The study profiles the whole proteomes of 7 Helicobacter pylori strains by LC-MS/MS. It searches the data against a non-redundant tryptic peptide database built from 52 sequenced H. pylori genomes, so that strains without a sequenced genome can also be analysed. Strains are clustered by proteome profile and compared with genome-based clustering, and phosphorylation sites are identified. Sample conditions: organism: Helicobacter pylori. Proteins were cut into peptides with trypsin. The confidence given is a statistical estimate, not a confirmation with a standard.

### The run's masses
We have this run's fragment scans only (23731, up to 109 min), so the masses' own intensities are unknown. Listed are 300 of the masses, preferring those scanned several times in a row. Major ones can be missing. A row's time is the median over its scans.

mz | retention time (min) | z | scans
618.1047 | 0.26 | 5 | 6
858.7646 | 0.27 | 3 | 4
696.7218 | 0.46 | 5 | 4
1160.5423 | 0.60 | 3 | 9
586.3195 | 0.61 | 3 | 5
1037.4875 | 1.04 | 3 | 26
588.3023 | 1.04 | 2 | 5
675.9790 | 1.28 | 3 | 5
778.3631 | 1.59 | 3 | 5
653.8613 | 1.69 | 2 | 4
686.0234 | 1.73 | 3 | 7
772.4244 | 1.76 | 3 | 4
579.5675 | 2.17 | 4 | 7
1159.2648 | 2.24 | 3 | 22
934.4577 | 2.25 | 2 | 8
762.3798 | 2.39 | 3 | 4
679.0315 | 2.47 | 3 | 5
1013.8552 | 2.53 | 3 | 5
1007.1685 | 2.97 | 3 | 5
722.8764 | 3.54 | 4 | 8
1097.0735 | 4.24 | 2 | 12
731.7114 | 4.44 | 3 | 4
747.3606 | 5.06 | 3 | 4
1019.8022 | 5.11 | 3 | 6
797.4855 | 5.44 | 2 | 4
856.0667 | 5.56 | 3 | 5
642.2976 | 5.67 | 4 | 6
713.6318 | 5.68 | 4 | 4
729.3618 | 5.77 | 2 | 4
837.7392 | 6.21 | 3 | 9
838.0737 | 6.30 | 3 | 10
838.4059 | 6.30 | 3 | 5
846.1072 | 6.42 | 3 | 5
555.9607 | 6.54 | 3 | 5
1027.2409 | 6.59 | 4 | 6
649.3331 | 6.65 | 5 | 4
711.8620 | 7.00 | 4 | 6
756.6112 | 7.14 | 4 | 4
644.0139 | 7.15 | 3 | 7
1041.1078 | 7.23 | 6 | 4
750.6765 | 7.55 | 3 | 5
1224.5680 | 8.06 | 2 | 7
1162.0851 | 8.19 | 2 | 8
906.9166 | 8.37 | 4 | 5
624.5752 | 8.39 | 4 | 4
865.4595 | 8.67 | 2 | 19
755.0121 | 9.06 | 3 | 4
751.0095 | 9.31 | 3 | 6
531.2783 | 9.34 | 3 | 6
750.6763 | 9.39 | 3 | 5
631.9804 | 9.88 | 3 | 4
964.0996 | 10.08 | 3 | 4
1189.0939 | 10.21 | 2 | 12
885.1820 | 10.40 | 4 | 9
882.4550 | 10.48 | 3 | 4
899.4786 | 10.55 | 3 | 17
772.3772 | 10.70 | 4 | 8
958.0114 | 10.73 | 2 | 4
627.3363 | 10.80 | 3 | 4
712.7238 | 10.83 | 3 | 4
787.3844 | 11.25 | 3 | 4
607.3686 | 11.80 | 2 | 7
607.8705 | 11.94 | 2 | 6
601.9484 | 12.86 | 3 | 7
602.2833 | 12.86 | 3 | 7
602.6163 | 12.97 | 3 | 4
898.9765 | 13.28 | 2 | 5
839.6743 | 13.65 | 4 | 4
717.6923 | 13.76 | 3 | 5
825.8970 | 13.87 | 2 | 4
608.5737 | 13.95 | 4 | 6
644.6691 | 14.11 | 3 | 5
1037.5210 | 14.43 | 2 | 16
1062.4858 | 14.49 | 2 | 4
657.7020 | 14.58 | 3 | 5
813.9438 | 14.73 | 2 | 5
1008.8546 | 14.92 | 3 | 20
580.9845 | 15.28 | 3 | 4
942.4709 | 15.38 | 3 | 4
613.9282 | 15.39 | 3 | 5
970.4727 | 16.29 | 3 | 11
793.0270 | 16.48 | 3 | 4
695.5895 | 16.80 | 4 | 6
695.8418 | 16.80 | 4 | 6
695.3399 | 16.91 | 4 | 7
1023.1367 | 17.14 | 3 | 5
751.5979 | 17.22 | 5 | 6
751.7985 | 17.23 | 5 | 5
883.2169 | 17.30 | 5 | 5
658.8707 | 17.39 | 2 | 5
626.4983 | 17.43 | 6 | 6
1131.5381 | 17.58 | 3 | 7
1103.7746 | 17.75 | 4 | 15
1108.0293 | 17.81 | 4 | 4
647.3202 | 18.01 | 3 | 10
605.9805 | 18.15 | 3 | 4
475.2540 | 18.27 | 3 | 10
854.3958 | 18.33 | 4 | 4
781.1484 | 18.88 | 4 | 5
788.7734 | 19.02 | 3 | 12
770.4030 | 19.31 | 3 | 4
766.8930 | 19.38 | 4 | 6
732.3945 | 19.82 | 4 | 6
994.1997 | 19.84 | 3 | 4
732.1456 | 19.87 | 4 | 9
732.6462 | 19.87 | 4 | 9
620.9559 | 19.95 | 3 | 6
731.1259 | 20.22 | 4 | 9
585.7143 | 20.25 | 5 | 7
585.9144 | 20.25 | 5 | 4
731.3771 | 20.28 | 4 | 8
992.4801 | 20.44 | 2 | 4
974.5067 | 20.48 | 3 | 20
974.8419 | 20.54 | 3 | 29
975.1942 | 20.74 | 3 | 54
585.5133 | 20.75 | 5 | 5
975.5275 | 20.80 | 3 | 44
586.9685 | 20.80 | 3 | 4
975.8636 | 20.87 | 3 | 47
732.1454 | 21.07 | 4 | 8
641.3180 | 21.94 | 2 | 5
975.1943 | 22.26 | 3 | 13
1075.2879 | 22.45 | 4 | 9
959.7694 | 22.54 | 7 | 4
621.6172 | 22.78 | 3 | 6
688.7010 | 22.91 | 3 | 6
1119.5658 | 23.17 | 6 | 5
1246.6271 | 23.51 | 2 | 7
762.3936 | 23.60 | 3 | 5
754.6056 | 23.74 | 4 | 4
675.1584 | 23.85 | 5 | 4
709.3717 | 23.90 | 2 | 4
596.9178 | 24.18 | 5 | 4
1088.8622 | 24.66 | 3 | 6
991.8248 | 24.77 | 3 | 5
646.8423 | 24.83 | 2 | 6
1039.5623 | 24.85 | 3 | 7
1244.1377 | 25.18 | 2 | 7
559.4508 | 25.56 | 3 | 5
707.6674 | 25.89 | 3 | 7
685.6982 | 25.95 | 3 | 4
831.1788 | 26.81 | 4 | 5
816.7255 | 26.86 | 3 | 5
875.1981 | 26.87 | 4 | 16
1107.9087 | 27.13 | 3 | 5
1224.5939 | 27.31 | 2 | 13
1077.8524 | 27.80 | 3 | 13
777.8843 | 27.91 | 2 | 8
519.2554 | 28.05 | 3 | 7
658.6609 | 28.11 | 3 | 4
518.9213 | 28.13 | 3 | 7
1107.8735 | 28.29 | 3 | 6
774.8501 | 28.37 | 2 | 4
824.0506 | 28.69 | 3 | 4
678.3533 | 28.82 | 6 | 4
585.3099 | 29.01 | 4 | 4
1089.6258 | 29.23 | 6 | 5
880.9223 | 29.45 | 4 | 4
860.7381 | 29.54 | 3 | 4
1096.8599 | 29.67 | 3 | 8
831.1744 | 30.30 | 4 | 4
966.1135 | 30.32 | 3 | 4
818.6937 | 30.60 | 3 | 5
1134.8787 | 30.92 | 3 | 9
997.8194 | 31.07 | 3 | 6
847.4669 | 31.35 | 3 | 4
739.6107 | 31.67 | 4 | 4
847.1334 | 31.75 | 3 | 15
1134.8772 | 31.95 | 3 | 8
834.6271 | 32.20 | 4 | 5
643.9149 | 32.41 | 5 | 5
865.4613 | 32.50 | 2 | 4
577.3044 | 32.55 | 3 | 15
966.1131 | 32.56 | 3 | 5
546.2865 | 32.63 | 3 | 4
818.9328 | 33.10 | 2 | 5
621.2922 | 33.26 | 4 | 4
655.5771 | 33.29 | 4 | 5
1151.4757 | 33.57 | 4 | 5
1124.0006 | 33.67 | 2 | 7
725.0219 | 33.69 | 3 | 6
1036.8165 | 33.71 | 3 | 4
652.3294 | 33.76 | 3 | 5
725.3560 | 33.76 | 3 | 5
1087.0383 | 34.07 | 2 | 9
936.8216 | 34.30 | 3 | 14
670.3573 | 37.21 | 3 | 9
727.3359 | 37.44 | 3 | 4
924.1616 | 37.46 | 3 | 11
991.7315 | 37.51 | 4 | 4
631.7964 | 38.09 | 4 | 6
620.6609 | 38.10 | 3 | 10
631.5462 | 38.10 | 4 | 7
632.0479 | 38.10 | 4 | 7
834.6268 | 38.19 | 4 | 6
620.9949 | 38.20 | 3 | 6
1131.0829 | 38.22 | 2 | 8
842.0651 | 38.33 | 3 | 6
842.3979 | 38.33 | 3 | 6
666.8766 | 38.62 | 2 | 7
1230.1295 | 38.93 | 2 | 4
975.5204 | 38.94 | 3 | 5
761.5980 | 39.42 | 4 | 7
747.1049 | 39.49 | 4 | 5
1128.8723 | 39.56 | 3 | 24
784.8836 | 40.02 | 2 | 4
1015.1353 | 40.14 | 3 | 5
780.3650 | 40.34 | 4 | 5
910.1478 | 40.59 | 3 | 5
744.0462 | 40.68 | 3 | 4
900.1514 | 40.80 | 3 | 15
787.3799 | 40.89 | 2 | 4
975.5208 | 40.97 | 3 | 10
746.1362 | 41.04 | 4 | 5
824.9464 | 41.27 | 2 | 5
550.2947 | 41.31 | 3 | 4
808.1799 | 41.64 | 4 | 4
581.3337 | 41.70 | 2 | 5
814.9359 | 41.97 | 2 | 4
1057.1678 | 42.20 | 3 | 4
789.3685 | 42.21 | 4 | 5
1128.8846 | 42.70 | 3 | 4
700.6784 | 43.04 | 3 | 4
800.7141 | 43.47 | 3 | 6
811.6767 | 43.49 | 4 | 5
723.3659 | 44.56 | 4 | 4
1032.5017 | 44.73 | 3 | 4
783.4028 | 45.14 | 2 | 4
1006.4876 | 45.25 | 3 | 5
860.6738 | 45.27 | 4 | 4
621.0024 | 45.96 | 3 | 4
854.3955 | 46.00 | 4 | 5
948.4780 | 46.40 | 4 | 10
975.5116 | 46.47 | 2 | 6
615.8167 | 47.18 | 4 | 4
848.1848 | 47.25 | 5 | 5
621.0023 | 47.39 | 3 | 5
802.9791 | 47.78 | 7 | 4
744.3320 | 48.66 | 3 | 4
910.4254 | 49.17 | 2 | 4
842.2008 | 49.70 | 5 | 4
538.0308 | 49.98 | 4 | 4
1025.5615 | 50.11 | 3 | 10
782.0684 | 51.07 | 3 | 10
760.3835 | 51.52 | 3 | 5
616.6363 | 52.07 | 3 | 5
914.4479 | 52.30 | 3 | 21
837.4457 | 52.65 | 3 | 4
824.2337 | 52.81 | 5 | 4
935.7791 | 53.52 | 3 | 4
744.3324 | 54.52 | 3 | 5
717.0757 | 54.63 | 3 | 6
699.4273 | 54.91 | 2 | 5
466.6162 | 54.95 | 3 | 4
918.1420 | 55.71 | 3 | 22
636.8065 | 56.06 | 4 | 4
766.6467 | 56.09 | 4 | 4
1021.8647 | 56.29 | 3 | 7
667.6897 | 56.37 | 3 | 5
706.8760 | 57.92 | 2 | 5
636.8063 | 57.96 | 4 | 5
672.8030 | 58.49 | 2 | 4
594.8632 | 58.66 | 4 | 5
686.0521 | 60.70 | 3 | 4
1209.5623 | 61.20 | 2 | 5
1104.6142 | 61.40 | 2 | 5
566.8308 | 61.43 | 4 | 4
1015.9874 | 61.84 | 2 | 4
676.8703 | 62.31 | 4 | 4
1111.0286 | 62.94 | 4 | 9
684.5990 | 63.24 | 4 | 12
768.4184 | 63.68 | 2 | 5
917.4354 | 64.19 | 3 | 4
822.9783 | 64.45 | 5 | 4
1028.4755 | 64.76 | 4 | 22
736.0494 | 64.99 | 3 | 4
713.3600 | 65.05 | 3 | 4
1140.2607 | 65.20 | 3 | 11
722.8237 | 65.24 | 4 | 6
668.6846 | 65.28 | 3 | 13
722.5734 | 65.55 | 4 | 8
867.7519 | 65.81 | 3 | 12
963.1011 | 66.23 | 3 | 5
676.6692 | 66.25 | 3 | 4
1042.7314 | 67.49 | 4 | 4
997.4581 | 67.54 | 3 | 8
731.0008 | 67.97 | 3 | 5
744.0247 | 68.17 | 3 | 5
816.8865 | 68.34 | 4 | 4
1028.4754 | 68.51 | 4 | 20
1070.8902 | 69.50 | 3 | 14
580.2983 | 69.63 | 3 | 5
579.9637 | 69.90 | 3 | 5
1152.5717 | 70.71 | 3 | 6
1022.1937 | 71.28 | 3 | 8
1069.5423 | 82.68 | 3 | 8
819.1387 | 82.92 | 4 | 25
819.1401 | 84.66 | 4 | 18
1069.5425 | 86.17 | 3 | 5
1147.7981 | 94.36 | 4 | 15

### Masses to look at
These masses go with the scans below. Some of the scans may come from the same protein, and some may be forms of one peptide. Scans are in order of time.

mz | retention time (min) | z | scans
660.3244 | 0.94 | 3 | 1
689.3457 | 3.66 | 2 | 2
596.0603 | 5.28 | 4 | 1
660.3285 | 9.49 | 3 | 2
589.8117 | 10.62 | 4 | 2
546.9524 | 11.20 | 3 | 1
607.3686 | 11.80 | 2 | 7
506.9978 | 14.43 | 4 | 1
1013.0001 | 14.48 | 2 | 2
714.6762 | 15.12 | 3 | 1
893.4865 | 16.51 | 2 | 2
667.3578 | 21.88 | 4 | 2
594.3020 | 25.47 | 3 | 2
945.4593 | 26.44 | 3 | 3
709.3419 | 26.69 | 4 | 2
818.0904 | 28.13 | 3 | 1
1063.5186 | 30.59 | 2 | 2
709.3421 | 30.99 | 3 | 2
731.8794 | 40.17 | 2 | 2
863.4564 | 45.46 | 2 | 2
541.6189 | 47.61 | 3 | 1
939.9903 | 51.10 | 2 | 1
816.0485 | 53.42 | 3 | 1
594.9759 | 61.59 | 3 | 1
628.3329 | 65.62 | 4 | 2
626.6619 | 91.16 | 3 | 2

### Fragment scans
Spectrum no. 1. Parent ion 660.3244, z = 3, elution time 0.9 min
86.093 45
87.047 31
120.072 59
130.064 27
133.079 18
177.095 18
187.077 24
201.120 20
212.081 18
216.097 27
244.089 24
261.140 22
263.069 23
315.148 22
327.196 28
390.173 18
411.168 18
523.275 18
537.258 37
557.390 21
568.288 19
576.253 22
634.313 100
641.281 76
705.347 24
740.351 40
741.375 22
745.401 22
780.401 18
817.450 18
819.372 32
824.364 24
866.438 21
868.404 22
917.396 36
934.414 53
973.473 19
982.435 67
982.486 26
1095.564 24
Leading candidate: GWTVNLGGVLGGQVYDSTR (confidence 0.60)
Ions assigned: [(641.281, "y5"), (740.351, "y6"), (868.404, "y7"), (1095.564, "y10"), (866.438, "b9-18")]

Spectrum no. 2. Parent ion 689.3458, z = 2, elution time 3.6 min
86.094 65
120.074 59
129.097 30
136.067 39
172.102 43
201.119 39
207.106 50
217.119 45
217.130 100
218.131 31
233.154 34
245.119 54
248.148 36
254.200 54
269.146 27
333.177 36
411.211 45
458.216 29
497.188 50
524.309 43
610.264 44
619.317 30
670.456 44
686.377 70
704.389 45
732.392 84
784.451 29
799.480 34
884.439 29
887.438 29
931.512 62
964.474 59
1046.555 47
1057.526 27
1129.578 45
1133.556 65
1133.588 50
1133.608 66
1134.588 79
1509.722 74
Leading candidate: MLSDFFILYTK (confidence 0.99)
Ions assigned: [(524.309, "y4"), (784.451, "y6"), (931.512, "y7"), (1046.555, "y8"), (1133.588, "y9"), (86.094, "imm. L/I")]

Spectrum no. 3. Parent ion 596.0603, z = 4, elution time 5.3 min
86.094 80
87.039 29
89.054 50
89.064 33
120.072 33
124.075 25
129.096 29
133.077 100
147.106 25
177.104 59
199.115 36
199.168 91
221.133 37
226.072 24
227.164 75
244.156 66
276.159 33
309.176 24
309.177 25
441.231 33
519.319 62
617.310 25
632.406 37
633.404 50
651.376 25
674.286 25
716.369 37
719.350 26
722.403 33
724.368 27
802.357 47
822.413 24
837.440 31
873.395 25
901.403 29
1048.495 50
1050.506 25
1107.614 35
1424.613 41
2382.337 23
Leading candidate: LLVC[Carbamidomethyl]DIREQFFNDVLFKPK (confidence 0.60)
Ions assigned: [(519.319, "y4"), (632.406, "y5"), (1107.614, "y9"), (86.094, "imm. L/I")]

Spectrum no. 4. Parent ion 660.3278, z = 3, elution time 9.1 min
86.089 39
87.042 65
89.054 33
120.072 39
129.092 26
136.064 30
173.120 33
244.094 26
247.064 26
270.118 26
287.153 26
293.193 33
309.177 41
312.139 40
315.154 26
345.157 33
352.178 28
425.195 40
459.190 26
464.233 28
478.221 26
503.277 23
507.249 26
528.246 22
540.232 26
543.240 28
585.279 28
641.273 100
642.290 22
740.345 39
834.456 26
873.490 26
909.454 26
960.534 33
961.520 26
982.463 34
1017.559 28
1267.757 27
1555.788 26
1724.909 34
Leading candidate: GWTVNLGGVLGGQVYDSTK[Formyl] (confidence 0.20); GWTVNLGGVLGGQVYDS[Formyl]TK (confidence 0.10); GWTVNLGGVLGGQVYDST[Formyl]K (confidence 0.05)
Ions assigned under the best match: [(478.221, "y4"), (641.273, "y5"), (740.345, "y6"), (982.463, "y9"), (345.157, "b3"), (312.139, "y5-18(2+)")]

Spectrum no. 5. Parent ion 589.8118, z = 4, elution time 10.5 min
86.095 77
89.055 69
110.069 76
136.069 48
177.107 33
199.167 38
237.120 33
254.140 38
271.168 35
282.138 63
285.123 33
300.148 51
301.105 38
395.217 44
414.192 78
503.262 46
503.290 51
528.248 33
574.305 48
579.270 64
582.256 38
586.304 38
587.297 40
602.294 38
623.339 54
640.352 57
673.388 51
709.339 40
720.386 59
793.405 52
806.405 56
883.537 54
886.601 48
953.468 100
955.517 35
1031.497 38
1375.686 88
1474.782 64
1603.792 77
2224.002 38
Leading candidate: LLIDQGIEVTALHFNIGFGGNK (confidence 0.60)
Ions assigned: [(806.405, "y8"), (953.468, "y9"), (1375.686, "y13"), (1603.792, "y15"), (640.352, "b6"), (793.405, "y15-18(2+)"), (282.138, "int(GIE-18)"), (300.148, "int(GIE)"), (414.192, "int(IDQG)"), (86.095, "imm. L/I"), (110.069, "imm. H")]

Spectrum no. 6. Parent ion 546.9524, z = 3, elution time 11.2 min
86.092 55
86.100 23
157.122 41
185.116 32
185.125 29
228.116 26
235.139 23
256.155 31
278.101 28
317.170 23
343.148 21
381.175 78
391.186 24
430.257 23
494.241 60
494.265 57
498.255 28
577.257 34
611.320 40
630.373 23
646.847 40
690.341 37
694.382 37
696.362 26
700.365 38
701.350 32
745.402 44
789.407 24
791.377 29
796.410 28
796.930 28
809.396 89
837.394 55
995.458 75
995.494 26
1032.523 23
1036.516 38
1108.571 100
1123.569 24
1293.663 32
Leading candidate: ALALFSGGLDSLLSM[Oxidation]K (confidence 0.90)
Ions assigned: [(381.175, "y3"), (494.265, "y4"), (694.382, "y6"), (809.396, "y7"), (1036.516, "y10"), (1123.569, "y11"), (185.125, "b2"), (1032.523, "b11"), (430.257, "y4-64"), (630.373, "y6-64"), (745.402, "y7-64"), (791.377, "y7-18")]

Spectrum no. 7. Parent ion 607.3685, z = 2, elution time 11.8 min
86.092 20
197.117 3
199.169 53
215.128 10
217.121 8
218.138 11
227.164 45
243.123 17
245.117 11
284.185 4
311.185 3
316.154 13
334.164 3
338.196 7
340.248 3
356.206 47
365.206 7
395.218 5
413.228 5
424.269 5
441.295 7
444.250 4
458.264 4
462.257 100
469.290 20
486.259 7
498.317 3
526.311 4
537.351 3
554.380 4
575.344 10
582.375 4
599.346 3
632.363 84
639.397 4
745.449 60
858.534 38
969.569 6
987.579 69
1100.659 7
Leading candidate: LLELLGLPFAK (confidence 0.99)
Ions assigned: [(365.206, "y3"), (462.257, "y4"), (575.344, "y5"), (632.363, "y6"), (745.449, "y7"), (858.534, "y8"), (987.579, "y9"), (1100.659, "y10"), (356.206, "b3"), (469.290, "b4"), (582.375, "b5"), (639.397, "b6"), (969.569, "y9-18"), (338.196, "b3-18"), (554.380, "a5"), (86.092, "imm. L/I")]

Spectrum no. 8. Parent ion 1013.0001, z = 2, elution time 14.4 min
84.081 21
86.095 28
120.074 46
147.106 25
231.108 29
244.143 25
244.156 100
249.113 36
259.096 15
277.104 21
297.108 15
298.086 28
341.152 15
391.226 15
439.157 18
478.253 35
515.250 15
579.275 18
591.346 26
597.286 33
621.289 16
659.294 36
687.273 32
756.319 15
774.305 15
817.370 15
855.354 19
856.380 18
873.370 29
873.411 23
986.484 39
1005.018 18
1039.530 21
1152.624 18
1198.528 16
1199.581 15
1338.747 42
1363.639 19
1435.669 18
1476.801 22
Leading candidate: EFLC[Carbamidomethyl]HSVLETFALSFPK (confidence 0.90)
Ions assigned: [(591.346, "y5"), (1039.530, "y9"), (1152.624, "y10"), (1338.747, "y12"), (986.484, "b8"), (1363.639, "b11"), (756.319, "b6-18"), (84.081, "imm. K-17"), (86.095, "imm. L/I")]

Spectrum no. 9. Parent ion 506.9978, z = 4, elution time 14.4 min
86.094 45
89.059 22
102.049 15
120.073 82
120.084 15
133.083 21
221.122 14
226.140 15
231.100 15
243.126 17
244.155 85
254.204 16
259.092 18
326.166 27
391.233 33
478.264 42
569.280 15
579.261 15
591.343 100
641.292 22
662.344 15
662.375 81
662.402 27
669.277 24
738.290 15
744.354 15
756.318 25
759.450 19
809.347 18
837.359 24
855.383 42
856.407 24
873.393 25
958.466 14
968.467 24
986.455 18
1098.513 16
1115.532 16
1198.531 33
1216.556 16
Leading candidate: EFLC[Carbamidomethyl]HSVLETFALSFPK (confidence 0.90)
Ions assigned: [(391.233, "y3"), (478.264, "y4"), (591.343, "y5"), (662.375, "y6"), (873.393, "b7"), (1115.532, "b9"), (1216.556, "b10"), (669.277, "b5-18"), (756.318, "b6-18"), (855.383, "b7-18"), (968.467, "b8-18"), (86.094, "imm. L/I")]

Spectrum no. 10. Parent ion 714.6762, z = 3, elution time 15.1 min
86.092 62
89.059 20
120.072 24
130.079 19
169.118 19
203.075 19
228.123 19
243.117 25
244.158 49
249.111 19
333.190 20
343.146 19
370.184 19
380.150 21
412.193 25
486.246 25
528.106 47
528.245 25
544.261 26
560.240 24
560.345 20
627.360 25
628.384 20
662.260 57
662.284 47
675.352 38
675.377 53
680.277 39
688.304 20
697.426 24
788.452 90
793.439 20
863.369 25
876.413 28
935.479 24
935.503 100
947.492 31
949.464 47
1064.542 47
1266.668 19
Leading candidate: TM[Oxidation]SSGVTPVAMEFLDNLSVK (confidence 0.85)
Ions assigned: [(560.345, "y5"), (675.377, "y6"), (788.452, "y7"), (935.503, "y8"), (1064.542, "y9"), (947.492, "y18(2+)"), (876.413, "b9"), (662.284, "b7-18")]

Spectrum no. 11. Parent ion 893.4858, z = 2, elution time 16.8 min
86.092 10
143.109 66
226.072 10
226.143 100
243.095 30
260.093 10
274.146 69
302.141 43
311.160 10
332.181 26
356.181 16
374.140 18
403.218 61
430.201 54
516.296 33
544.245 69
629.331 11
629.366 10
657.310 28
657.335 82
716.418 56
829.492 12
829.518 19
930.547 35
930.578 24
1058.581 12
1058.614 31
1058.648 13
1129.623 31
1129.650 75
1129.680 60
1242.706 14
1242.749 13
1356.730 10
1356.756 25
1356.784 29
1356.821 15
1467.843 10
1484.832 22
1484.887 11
Leading candidate: [Carbamidomethyl]-IMQNIAQTISLIAGQK (confidence 0.75)
Ions assigned: [(716.418, "y7"), (829.518, "y8"), (930.547, "y9"), (1058.614, "y10"), (1129.650, "y11"), (1242.749, "y12"), (1356.784, "y13"), (1484.832, "y14"), (430.201, "b3"), (544.245, "b4"), (657.335, "b5"), (1467.843, "y14-17")]

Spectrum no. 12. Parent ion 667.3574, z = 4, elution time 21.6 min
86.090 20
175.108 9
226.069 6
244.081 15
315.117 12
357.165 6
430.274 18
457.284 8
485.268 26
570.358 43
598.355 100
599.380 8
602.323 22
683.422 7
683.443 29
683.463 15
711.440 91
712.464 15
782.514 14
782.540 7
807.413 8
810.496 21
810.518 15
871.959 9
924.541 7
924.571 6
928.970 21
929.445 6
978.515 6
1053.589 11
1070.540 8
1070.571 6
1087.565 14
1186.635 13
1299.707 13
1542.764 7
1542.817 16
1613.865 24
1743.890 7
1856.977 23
Leading candidate: RLGSAILVNEANELVGILSDGDVRR (confidence 0.90)
Ions assigned: [(1087.565, "y10"), (1186.635, "y11"), (1542.817, "y14"), (1613.865, "y15"), (871.959, "y16(2+)"), (1856.977, "y17"), (928.970, "y17(2+)"), (978.515, "y18(2+)"), (711.440, "b7"), (810.518, "b8"), (924.571, "b9"), (1053.589, "b10"), (1070.571, "y10-17")]

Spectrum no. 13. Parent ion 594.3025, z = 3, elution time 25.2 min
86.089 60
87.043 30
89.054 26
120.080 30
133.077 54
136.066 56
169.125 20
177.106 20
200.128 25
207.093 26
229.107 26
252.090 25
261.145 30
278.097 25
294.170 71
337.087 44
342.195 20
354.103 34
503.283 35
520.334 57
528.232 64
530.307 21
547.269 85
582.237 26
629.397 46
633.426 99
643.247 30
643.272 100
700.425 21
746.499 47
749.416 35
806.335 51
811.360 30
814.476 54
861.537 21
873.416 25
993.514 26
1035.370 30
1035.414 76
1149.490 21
Leading candidate: HNYIDYNDLLLLFK (confidence 0.90)
Ions assigned: [(520.334, "y4"), (633.426, "y5"), (746.499, "y6"), (861.537, "y7"), (643.272, "b5"), (806.335, "b6"), (1035.414, "b8"), (120.080, "imm. F")]

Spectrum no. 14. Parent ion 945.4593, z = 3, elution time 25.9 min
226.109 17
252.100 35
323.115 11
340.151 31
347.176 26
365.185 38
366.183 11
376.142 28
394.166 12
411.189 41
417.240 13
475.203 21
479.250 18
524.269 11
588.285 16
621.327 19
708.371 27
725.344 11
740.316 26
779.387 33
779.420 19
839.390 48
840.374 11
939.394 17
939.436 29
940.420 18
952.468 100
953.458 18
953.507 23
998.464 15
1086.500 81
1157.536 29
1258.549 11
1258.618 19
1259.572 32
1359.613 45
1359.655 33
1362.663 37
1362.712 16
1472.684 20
Leading candidate: HNIPYDVLPGANALTTAFCASGFLEGR (confidence 0.90)
Ions assigned: [(621.327, "y5"), (939.436, "y9"), (1086.500, "y10"), (1157.536, "y11"), (1359.655, "y13"), (839.390, "b7"), (1362.663, "b13")]

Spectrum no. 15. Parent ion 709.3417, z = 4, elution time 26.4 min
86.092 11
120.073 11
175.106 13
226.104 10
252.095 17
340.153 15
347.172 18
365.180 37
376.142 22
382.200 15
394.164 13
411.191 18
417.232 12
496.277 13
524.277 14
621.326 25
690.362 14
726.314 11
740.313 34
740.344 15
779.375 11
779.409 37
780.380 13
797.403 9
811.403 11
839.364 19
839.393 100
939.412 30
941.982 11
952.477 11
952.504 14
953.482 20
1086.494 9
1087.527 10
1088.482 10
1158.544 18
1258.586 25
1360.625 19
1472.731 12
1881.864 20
Same neutral mass as scan 14, in a different charge state and at about the same time. Shared peaks include scan 14's b7, y5 and y10.
Leading candidate: HNIPYDVLPGANALTTAFCASGFLEGR (confidence 0.90)
Ions assigned: [(621.326, "y5"), (939.412, "y9"), (1086.494, "y10"), (1258.586, "y12"), (1472.731, "y14"), (740.344, "b6"), (839.393, "b7"), (952.477, "b8"), (411.191, "b7-18(2+)"), (780.380, "b15-17(2+)"), (811.403, "a7"), (524.277, "int(PGANAL)")]

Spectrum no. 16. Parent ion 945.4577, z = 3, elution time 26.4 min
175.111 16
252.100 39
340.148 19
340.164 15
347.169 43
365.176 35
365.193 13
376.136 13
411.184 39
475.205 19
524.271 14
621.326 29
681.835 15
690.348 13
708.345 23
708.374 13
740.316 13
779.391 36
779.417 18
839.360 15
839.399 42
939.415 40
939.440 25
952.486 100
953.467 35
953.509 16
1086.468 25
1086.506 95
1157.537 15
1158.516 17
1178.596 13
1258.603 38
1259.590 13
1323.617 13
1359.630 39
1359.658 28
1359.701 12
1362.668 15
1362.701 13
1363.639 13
The same precursor as scan 14. The peaks in common include that scan's b7, b13, y5, y9, y10, y11 and y13.
Leading candidate: HNIPYDVLPGANALTTAFCASGFLEGR (confidence 0.90)
Ions assigned: [(621.326, "y5"), (939.440, "y9"), (1086.506, "y10"), (1157.537, "y11"), (1258.603, "y12"), (1359.630, "y13"), (365.193, "b3"), (839.399, "b7"), (952.486, "b8"), (1362.668, "b13"), (681.835, "b13(2+)")]

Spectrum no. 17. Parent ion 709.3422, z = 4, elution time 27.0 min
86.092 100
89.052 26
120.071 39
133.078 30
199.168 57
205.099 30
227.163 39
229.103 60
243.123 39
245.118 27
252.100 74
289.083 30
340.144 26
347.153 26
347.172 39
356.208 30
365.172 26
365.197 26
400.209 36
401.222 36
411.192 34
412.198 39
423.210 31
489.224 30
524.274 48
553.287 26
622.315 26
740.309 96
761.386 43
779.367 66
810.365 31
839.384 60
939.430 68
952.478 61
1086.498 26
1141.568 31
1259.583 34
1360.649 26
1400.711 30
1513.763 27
Same precursor as scan 15. Shared peaks include that scan's b8, y9 and y10.
Leading candidate: HNIPYDVLPGANALTTAFCASGFLEGR (confidence 0.60)
Ions assigned: [(939.430, "y9"), (1086.498, "y10"), (365.197, "b3"), (952.478, "b8")]

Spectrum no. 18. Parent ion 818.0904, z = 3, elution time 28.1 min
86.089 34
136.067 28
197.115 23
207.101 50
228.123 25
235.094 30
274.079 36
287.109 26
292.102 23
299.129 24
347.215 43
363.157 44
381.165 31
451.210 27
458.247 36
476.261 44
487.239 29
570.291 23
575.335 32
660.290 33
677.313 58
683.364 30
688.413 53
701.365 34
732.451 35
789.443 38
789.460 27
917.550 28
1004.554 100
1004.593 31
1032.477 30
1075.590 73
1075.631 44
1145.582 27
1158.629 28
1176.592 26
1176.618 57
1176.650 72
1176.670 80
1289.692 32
Leading candidate: AYQSNIGGATSLITASQTLVESLK (confidence 0.45); AYQSNIGGTASLITASQTLVESLK (confidence 0.40)
Ions assigned under the best match: [(476.261, "y4"), (575.335, "y5"), (688.413, "y6"), (789.460, "y7"), (1004.554, "y9"), (1075.590, "y10"), (1176.650, "y11"), (363.157, "b3"), (677.313, "b6"), (1158.629, "y11-18"), (660.290, "b6-17"), (1032.477, "b11-18")]

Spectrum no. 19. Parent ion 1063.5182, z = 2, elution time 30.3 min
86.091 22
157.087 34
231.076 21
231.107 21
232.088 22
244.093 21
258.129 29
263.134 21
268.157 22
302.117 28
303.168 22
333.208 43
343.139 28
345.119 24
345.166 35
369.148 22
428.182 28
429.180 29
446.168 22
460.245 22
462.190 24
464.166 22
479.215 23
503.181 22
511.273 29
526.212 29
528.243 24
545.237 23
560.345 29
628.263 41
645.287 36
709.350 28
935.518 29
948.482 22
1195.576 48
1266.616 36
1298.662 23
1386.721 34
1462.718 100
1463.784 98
Leading candidate: TMSSGVTPVAMEFLDNLSVK (confidence 0.60)
Ions assigned: [(333.208, "y3"), (560.345, "y5"), (935.518, "y8"), (1266.616, "y11"), (302.117, "b3-18"), (446.168, "b5-18"), (545.237, "b6-18")]

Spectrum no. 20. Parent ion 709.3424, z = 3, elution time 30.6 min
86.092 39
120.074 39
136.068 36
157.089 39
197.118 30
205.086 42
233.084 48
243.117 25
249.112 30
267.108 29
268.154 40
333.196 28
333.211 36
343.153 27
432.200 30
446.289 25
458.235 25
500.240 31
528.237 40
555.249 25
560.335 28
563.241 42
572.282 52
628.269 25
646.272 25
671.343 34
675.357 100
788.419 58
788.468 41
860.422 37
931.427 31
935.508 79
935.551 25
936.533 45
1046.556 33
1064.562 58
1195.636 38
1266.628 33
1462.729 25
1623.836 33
Against scan 10, this peptide measures about 16.00 Da lighter. Shared peaks include scan 10's y5, y8 and y9. Shifted by that mass: scan 10's b9 to 860.422.
Leading candidate: TMSSGVTPVAMEFLDNLSVK (confidence 0.90)
Ions assigned: [(333.211, "y3"), (446.289, "y4"), (560.335, "y5"), (675.357, "y6"), (935.508, "y8"), (1064.562, "y9"), (1266.628, "y11"), (1462.729, "y13"), (563.241, "b6"), (860.422, "b9"), (1046.556, "y9-18"), (646.272, "b7-18")]

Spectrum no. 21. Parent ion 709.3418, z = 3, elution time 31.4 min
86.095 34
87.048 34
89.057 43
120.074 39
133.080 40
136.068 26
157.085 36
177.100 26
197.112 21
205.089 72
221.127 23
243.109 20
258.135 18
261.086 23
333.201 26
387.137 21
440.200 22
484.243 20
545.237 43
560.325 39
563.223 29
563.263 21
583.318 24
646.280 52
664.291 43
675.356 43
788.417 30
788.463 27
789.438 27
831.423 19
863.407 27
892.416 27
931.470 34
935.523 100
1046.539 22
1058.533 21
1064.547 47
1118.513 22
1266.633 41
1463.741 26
The same precursor as scan 20. The peaks in common include scan 20's y6, y8, y9 and y11.
Leading candidate: TMSSGVTPVAMEFLDNLSVK (confidence 0.90)
Ions assigned: [(675.356, "y6"), (788.463, "y7"), (935.523, "y8"), (1064.547, "y9"), (1266.633, "y11"), (664.291, "b7"), (931.470, "b10"), (1046.539, "y9-18"), (545.237, "b6-18"), (646.280, "b7-18"), (86.095, "imm. L/I")]

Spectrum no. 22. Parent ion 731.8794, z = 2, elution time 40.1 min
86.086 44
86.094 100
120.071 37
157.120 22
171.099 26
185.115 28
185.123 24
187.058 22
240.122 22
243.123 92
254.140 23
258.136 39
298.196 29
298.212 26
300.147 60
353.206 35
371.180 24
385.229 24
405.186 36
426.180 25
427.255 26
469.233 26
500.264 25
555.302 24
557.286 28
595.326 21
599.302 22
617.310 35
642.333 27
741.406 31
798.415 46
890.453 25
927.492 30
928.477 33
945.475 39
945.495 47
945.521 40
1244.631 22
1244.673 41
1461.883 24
Leading candidate: ALLEQSVGFLEGLS (confidence 0.90)
Ions assigned: [(405.186, "y4"), (185.123, "b2"), (298.212, "b3"), (427.255, "b4"), (555.302, "b5"), (642.333, "b6"), (741.406, "b7"), (798.415, "b8"), (945.495, "b9"), (1244.631, "b12"), (500.264, "y5-18"), (890.453, "y9-18"), (927.492, "b9-18"), (928.477, "b9-17"), (86.094, "imm. L/I")]

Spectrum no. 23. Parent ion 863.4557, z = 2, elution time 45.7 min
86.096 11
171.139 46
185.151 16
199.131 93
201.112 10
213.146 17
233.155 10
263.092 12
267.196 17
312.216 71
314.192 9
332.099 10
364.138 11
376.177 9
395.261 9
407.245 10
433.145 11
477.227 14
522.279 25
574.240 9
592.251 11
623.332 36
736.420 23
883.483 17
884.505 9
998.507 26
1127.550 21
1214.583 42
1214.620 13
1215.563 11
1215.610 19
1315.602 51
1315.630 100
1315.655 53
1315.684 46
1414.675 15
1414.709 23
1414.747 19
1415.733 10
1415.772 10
Leading candidate: VVLVTSEDFLTDFLK (confidence 0.99)
Ions assigned: [(623.332, "y5"), (736.420, "y6"), (883.483, "y7"), (998.507, "y8"), (1127.550, "y9"), (1214.583, "y10"), (1315.630, "y11"), (1414.709, "y12"), (477.227, "int(DFLT)"), (86.096, "imm. L/I")]

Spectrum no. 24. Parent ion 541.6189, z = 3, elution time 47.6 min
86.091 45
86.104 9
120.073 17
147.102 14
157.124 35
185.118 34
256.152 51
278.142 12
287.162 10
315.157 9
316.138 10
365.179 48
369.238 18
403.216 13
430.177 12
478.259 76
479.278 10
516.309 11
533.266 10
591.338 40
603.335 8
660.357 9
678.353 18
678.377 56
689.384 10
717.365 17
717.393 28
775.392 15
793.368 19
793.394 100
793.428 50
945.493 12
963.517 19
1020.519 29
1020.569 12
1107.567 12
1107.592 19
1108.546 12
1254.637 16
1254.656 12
Against scan 6, this peptide measures about 16.00 Da lighter. Moved by the same mass: that scan's y3 to 365.179, y4 to 478.259, y6 to 678.377, y10 to 1020.519, y11 to 1107.567.
Leading candidate: ALALFSGGLDSLLSMK (confidence 0.99)
Ions assigned: [(365.179, "y3"), (478.259, "y4"), (591.338, "y5"), (678.377, "y6"), (793.428, "y7"), (963.517, "y9"), (1020.519, "y10"), (1107.567, "y11"), (1254.637, "y12"), (516.309, "b5"), (603.335, "b6"), (660.357, "b7"), (717.393, "b8"), (945.493, "b10"), (775.392, "y7-18")]

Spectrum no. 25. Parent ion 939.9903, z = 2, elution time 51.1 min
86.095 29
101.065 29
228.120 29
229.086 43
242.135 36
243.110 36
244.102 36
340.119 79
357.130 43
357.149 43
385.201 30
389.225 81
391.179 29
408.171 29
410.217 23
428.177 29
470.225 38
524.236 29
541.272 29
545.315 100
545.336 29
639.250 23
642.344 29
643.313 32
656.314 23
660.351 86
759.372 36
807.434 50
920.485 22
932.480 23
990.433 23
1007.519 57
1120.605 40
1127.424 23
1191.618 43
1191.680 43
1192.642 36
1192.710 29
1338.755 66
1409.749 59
Leading candidate: NNQLAFALSLFN[Deamidated]GVLEK (confidence 0.95)
Ions assigned: [(545.336, "y5"), (660.351, "y6"), (807.434, "y7"), (1120.605, "y10"), (1191.680, "y11"), (1338.755, "y12"), (1409.749, "y13"), (357.149, "b3"), (541.272, "b5"), (759.372, "b7"), (642.344, "y6-18"), (340.119, "b3-17"), (86.095, "imm. L/I")]

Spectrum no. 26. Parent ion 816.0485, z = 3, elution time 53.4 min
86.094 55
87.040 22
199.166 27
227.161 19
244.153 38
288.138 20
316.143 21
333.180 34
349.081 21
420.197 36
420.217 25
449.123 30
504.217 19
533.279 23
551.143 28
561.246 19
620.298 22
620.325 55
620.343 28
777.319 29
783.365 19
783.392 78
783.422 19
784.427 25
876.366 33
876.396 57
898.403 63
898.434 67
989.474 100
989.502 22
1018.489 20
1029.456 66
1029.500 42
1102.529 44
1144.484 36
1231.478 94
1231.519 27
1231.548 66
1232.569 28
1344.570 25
Leading candidate: ILVC[Carbamidomethyl]GMSDILLSDMDYSLSSAR (confidence 0.90)
Ions assigned: [(333.180, "y3"), (420.217, "y4"), (620.343, "y6"), (783.392, "y7"), (898.434, "y8"), (1029.456, "y9"), (1144.484, "y10"), (1231.519, "y11"), (876.396, "b8"), (989.474, "b9"), (86.094, "imm. L/I")]

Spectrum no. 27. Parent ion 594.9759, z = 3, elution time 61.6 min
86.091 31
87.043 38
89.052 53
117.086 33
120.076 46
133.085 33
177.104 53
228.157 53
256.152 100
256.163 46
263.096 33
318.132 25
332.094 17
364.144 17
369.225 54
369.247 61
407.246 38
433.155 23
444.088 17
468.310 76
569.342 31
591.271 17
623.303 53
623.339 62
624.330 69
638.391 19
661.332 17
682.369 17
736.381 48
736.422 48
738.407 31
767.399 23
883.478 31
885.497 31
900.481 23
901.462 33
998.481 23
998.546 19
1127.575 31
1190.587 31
Relative to scan 23, this peptide measures about 57.01 Da heavier. The peaks in common include scan 23's y5, y6, y7 and y9.
Leading candidate: [Carbamidomethyl]-VVLVTSEDFLTDFLK (confidence 0.70)
Ions assigned: [(623.339, "y5"), (736.422, "y6"), (883.478, "y7"), (1127.575, "y9"), (256.163, "b2"), (369.247, "b3"), (468.310, "b4"), (900.481, "b8"), (638.391, "b6-18"), (433.155, "int(TSED)")]

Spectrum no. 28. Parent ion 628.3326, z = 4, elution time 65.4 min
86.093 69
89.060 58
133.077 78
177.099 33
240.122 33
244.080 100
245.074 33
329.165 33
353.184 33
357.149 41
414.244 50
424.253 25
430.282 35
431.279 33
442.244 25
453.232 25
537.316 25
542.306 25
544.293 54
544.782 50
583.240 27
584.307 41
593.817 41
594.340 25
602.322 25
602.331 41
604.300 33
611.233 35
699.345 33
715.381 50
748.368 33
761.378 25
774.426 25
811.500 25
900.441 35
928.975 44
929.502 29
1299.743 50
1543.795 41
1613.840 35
Leading candidate: LGSAILVNEANELVGILSDGDVRR (confidence 0.90)
Ions assigned: [(430.282, "y3"), (602.331, "y5"), (544.293, "y10(2+)"), (593.817, "y11(2+)"), (1299.743, "y12"), (1613.840, "y15"), (928.975, "y17(2+)"), (699.345, "y6-18"), (900.441, "y8-17"), (424.253, "b5-18"), (86.093, "imm. L/I")]

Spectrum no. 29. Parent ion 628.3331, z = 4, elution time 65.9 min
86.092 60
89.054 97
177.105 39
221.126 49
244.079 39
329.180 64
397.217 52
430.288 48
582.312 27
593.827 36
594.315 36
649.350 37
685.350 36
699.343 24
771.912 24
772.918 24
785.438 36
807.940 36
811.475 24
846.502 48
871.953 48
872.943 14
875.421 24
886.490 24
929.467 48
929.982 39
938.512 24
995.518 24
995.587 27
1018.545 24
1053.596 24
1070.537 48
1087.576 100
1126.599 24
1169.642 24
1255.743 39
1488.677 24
Leading candidate: LGSAILVNEANELVGILSDGDVRR (confidence 0.90)
Ions assigned: [(430.288, "y3"), (1087.576, "y10"), (593.827, "y11(2+)"), (771.912, "y14(2+)"), (871.953, "y16(2+)"), (329.180, "b4"), (699.343, "y6-18")]

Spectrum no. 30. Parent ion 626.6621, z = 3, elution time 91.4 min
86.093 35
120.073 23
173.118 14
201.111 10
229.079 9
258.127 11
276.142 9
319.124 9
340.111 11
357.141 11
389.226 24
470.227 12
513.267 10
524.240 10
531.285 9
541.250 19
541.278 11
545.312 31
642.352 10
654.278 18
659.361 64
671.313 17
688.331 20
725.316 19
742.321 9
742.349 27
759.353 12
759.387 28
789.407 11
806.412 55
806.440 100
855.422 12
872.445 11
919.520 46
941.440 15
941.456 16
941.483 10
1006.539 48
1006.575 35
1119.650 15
Against scan 25, this peptide measures about 1.00 Da lighter. The peaks in common include that scan's b5 and b7. Moved by the same mass: that scan's y6 to 659.361, y7 to 806.440.
Leading candidate: NNQLAFALSLFNGVLEK (confidence 0.99)
Ions assigned: [(659.361, "y6"), (806.440, "y7"), (919.520, "y8"), (1006.539, "y9"), (1119.650, "y10"), (470.227, "b4"), (541.278, "b5"), (688.331, "b6"), (759.387, "b7"), (872.445, "b8"), (642.352, "y6-17"), (789.407, "y7-17"), (524.240, "b5-17"), (671.313, "b6-17"), (742.349, "b7-17"), (855.422, "b8-17"), (941.483, "b9-18"), (86.093, "imm. L/I")]

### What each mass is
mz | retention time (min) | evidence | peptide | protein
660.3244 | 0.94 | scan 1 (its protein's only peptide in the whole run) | GWTVNLGGVLGGQVYDSTR (uncertain) | a variant or close relative of hofC, if the peptide is right (rests on one peptide)
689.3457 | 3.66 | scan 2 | MLSDFFILYTK | DNA 3'-5' helicase (A0A7K1P1N3)
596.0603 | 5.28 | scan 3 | LLVC[Carbamidomethyl]DIREQFFNDVLFKPK (uncertain) | NFACT protein RNA binding domain-containing protein (A0AAD1G399), if the peptide is right
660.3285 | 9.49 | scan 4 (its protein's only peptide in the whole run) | GWTVNLGGVLGGQVYDSTK[Formyl] (only a guess) | hofC, if the peptide is right (rests on one peptide)
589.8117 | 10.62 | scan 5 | LLIDQGIEVTALHFNIGFGGNK (uncertain) | NFACT protein RNA binding domain-containing protein (A0AAD1G399), if the peptide is right
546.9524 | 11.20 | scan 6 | ALALFSGGLDSLLSM[Oxidation]K | NFACT protein RNA binding domain-containing protein (A0AAD1G399)
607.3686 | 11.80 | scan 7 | LLELLGLPFAK | rplE
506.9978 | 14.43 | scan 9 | EFLC[Carbamidomethyl]HSVLETFALSFPK | pyrC
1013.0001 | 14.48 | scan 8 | EFLC[Carbamidomethyl]HSVLETFALSFPK | pyrC
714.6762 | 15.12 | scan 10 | TM[Oxidation]SSGVTPVAMEFLDNLSVK | a variant or close relative of glcD
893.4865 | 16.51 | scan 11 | [Carbamidomethyl]-IMQNIAQTISLIAGQK (uncertain) | rplE, if the peptide is right
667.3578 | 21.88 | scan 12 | RLGSAILVNEANELVGILSDGDVRR | KpsF/GutQ family sugar-phosphate isomerase (A0AAE7PK64)
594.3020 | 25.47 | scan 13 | HNYIDYNDLLLLFK | DNA 3'-5' helicase (A0A7K1P1N3)
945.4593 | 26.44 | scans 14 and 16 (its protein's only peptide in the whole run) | HNIPYDVLPGANALTTAFCASGFLEGR | rsmI (rests on one peptide)
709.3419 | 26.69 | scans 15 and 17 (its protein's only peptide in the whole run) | HNIPYDVLPGANALTTAFCASGFLEGR | rsmI (rests on one peptide)
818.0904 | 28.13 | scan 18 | AYQSNIGGATSLITASQTLVESLK (only a guess) | -
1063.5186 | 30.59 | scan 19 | TMSSGVTPVAMEFLDNLSVK (uncertain) | a variant or close relative of glcD, if the peptide is right
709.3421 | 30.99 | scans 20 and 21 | TMSSGVTPVAMEFLDNLSVK | a variant or close relative of glcD
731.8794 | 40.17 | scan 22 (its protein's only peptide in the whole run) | ALLEQSVGFLEGLS | Aminodeoxychorismate/anthranilate synthase component II (A0A2A6WNI2) (rests on one peptide)
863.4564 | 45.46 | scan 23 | VVLVTSEDFLTDFLK | dnaA
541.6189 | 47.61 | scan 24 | ALALFSGGLDSLLSMK | NFACT protein RNA binding domain-containing protein (A0AAD1G399)
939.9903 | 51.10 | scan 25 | NNQLAFALSLFN[Deamidated]GVLEK | nusB
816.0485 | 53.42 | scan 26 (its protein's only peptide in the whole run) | ILVC[Carbamidomethyl]GMSDILLSDMDYSLSSAR | Uncharacterized protein (A0A1V3AXA3) (rests on one peptide)
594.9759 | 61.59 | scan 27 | [Carbamidomethyl]-VVLVTSEDFLTDFLK (uncertain) | dnaA, if the peptide is right
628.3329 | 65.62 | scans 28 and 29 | LGSAILVNEANELVGILSDGDVRR | KpsF/GutQ family sugar-phosphate isomerase (A0AAE7PK64)
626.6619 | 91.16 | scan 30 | NNQLAFALSLFNGVLEK | nusB

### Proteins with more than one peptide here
- Scans 2 and 13: 2 peptides of DNA 3'-5' helicase (F7218_06520, A0A7K1P1N3). These scans cover residues 183-196 and 488-498 of its 676 residues.
- Scans 12, 28 and 29: 2 peptides of KpsF/GutQ family sugar-phosphate isomerase (HG562_07070, A0AAE7PK64). These scans cover residues 235-259 of its 329 residues.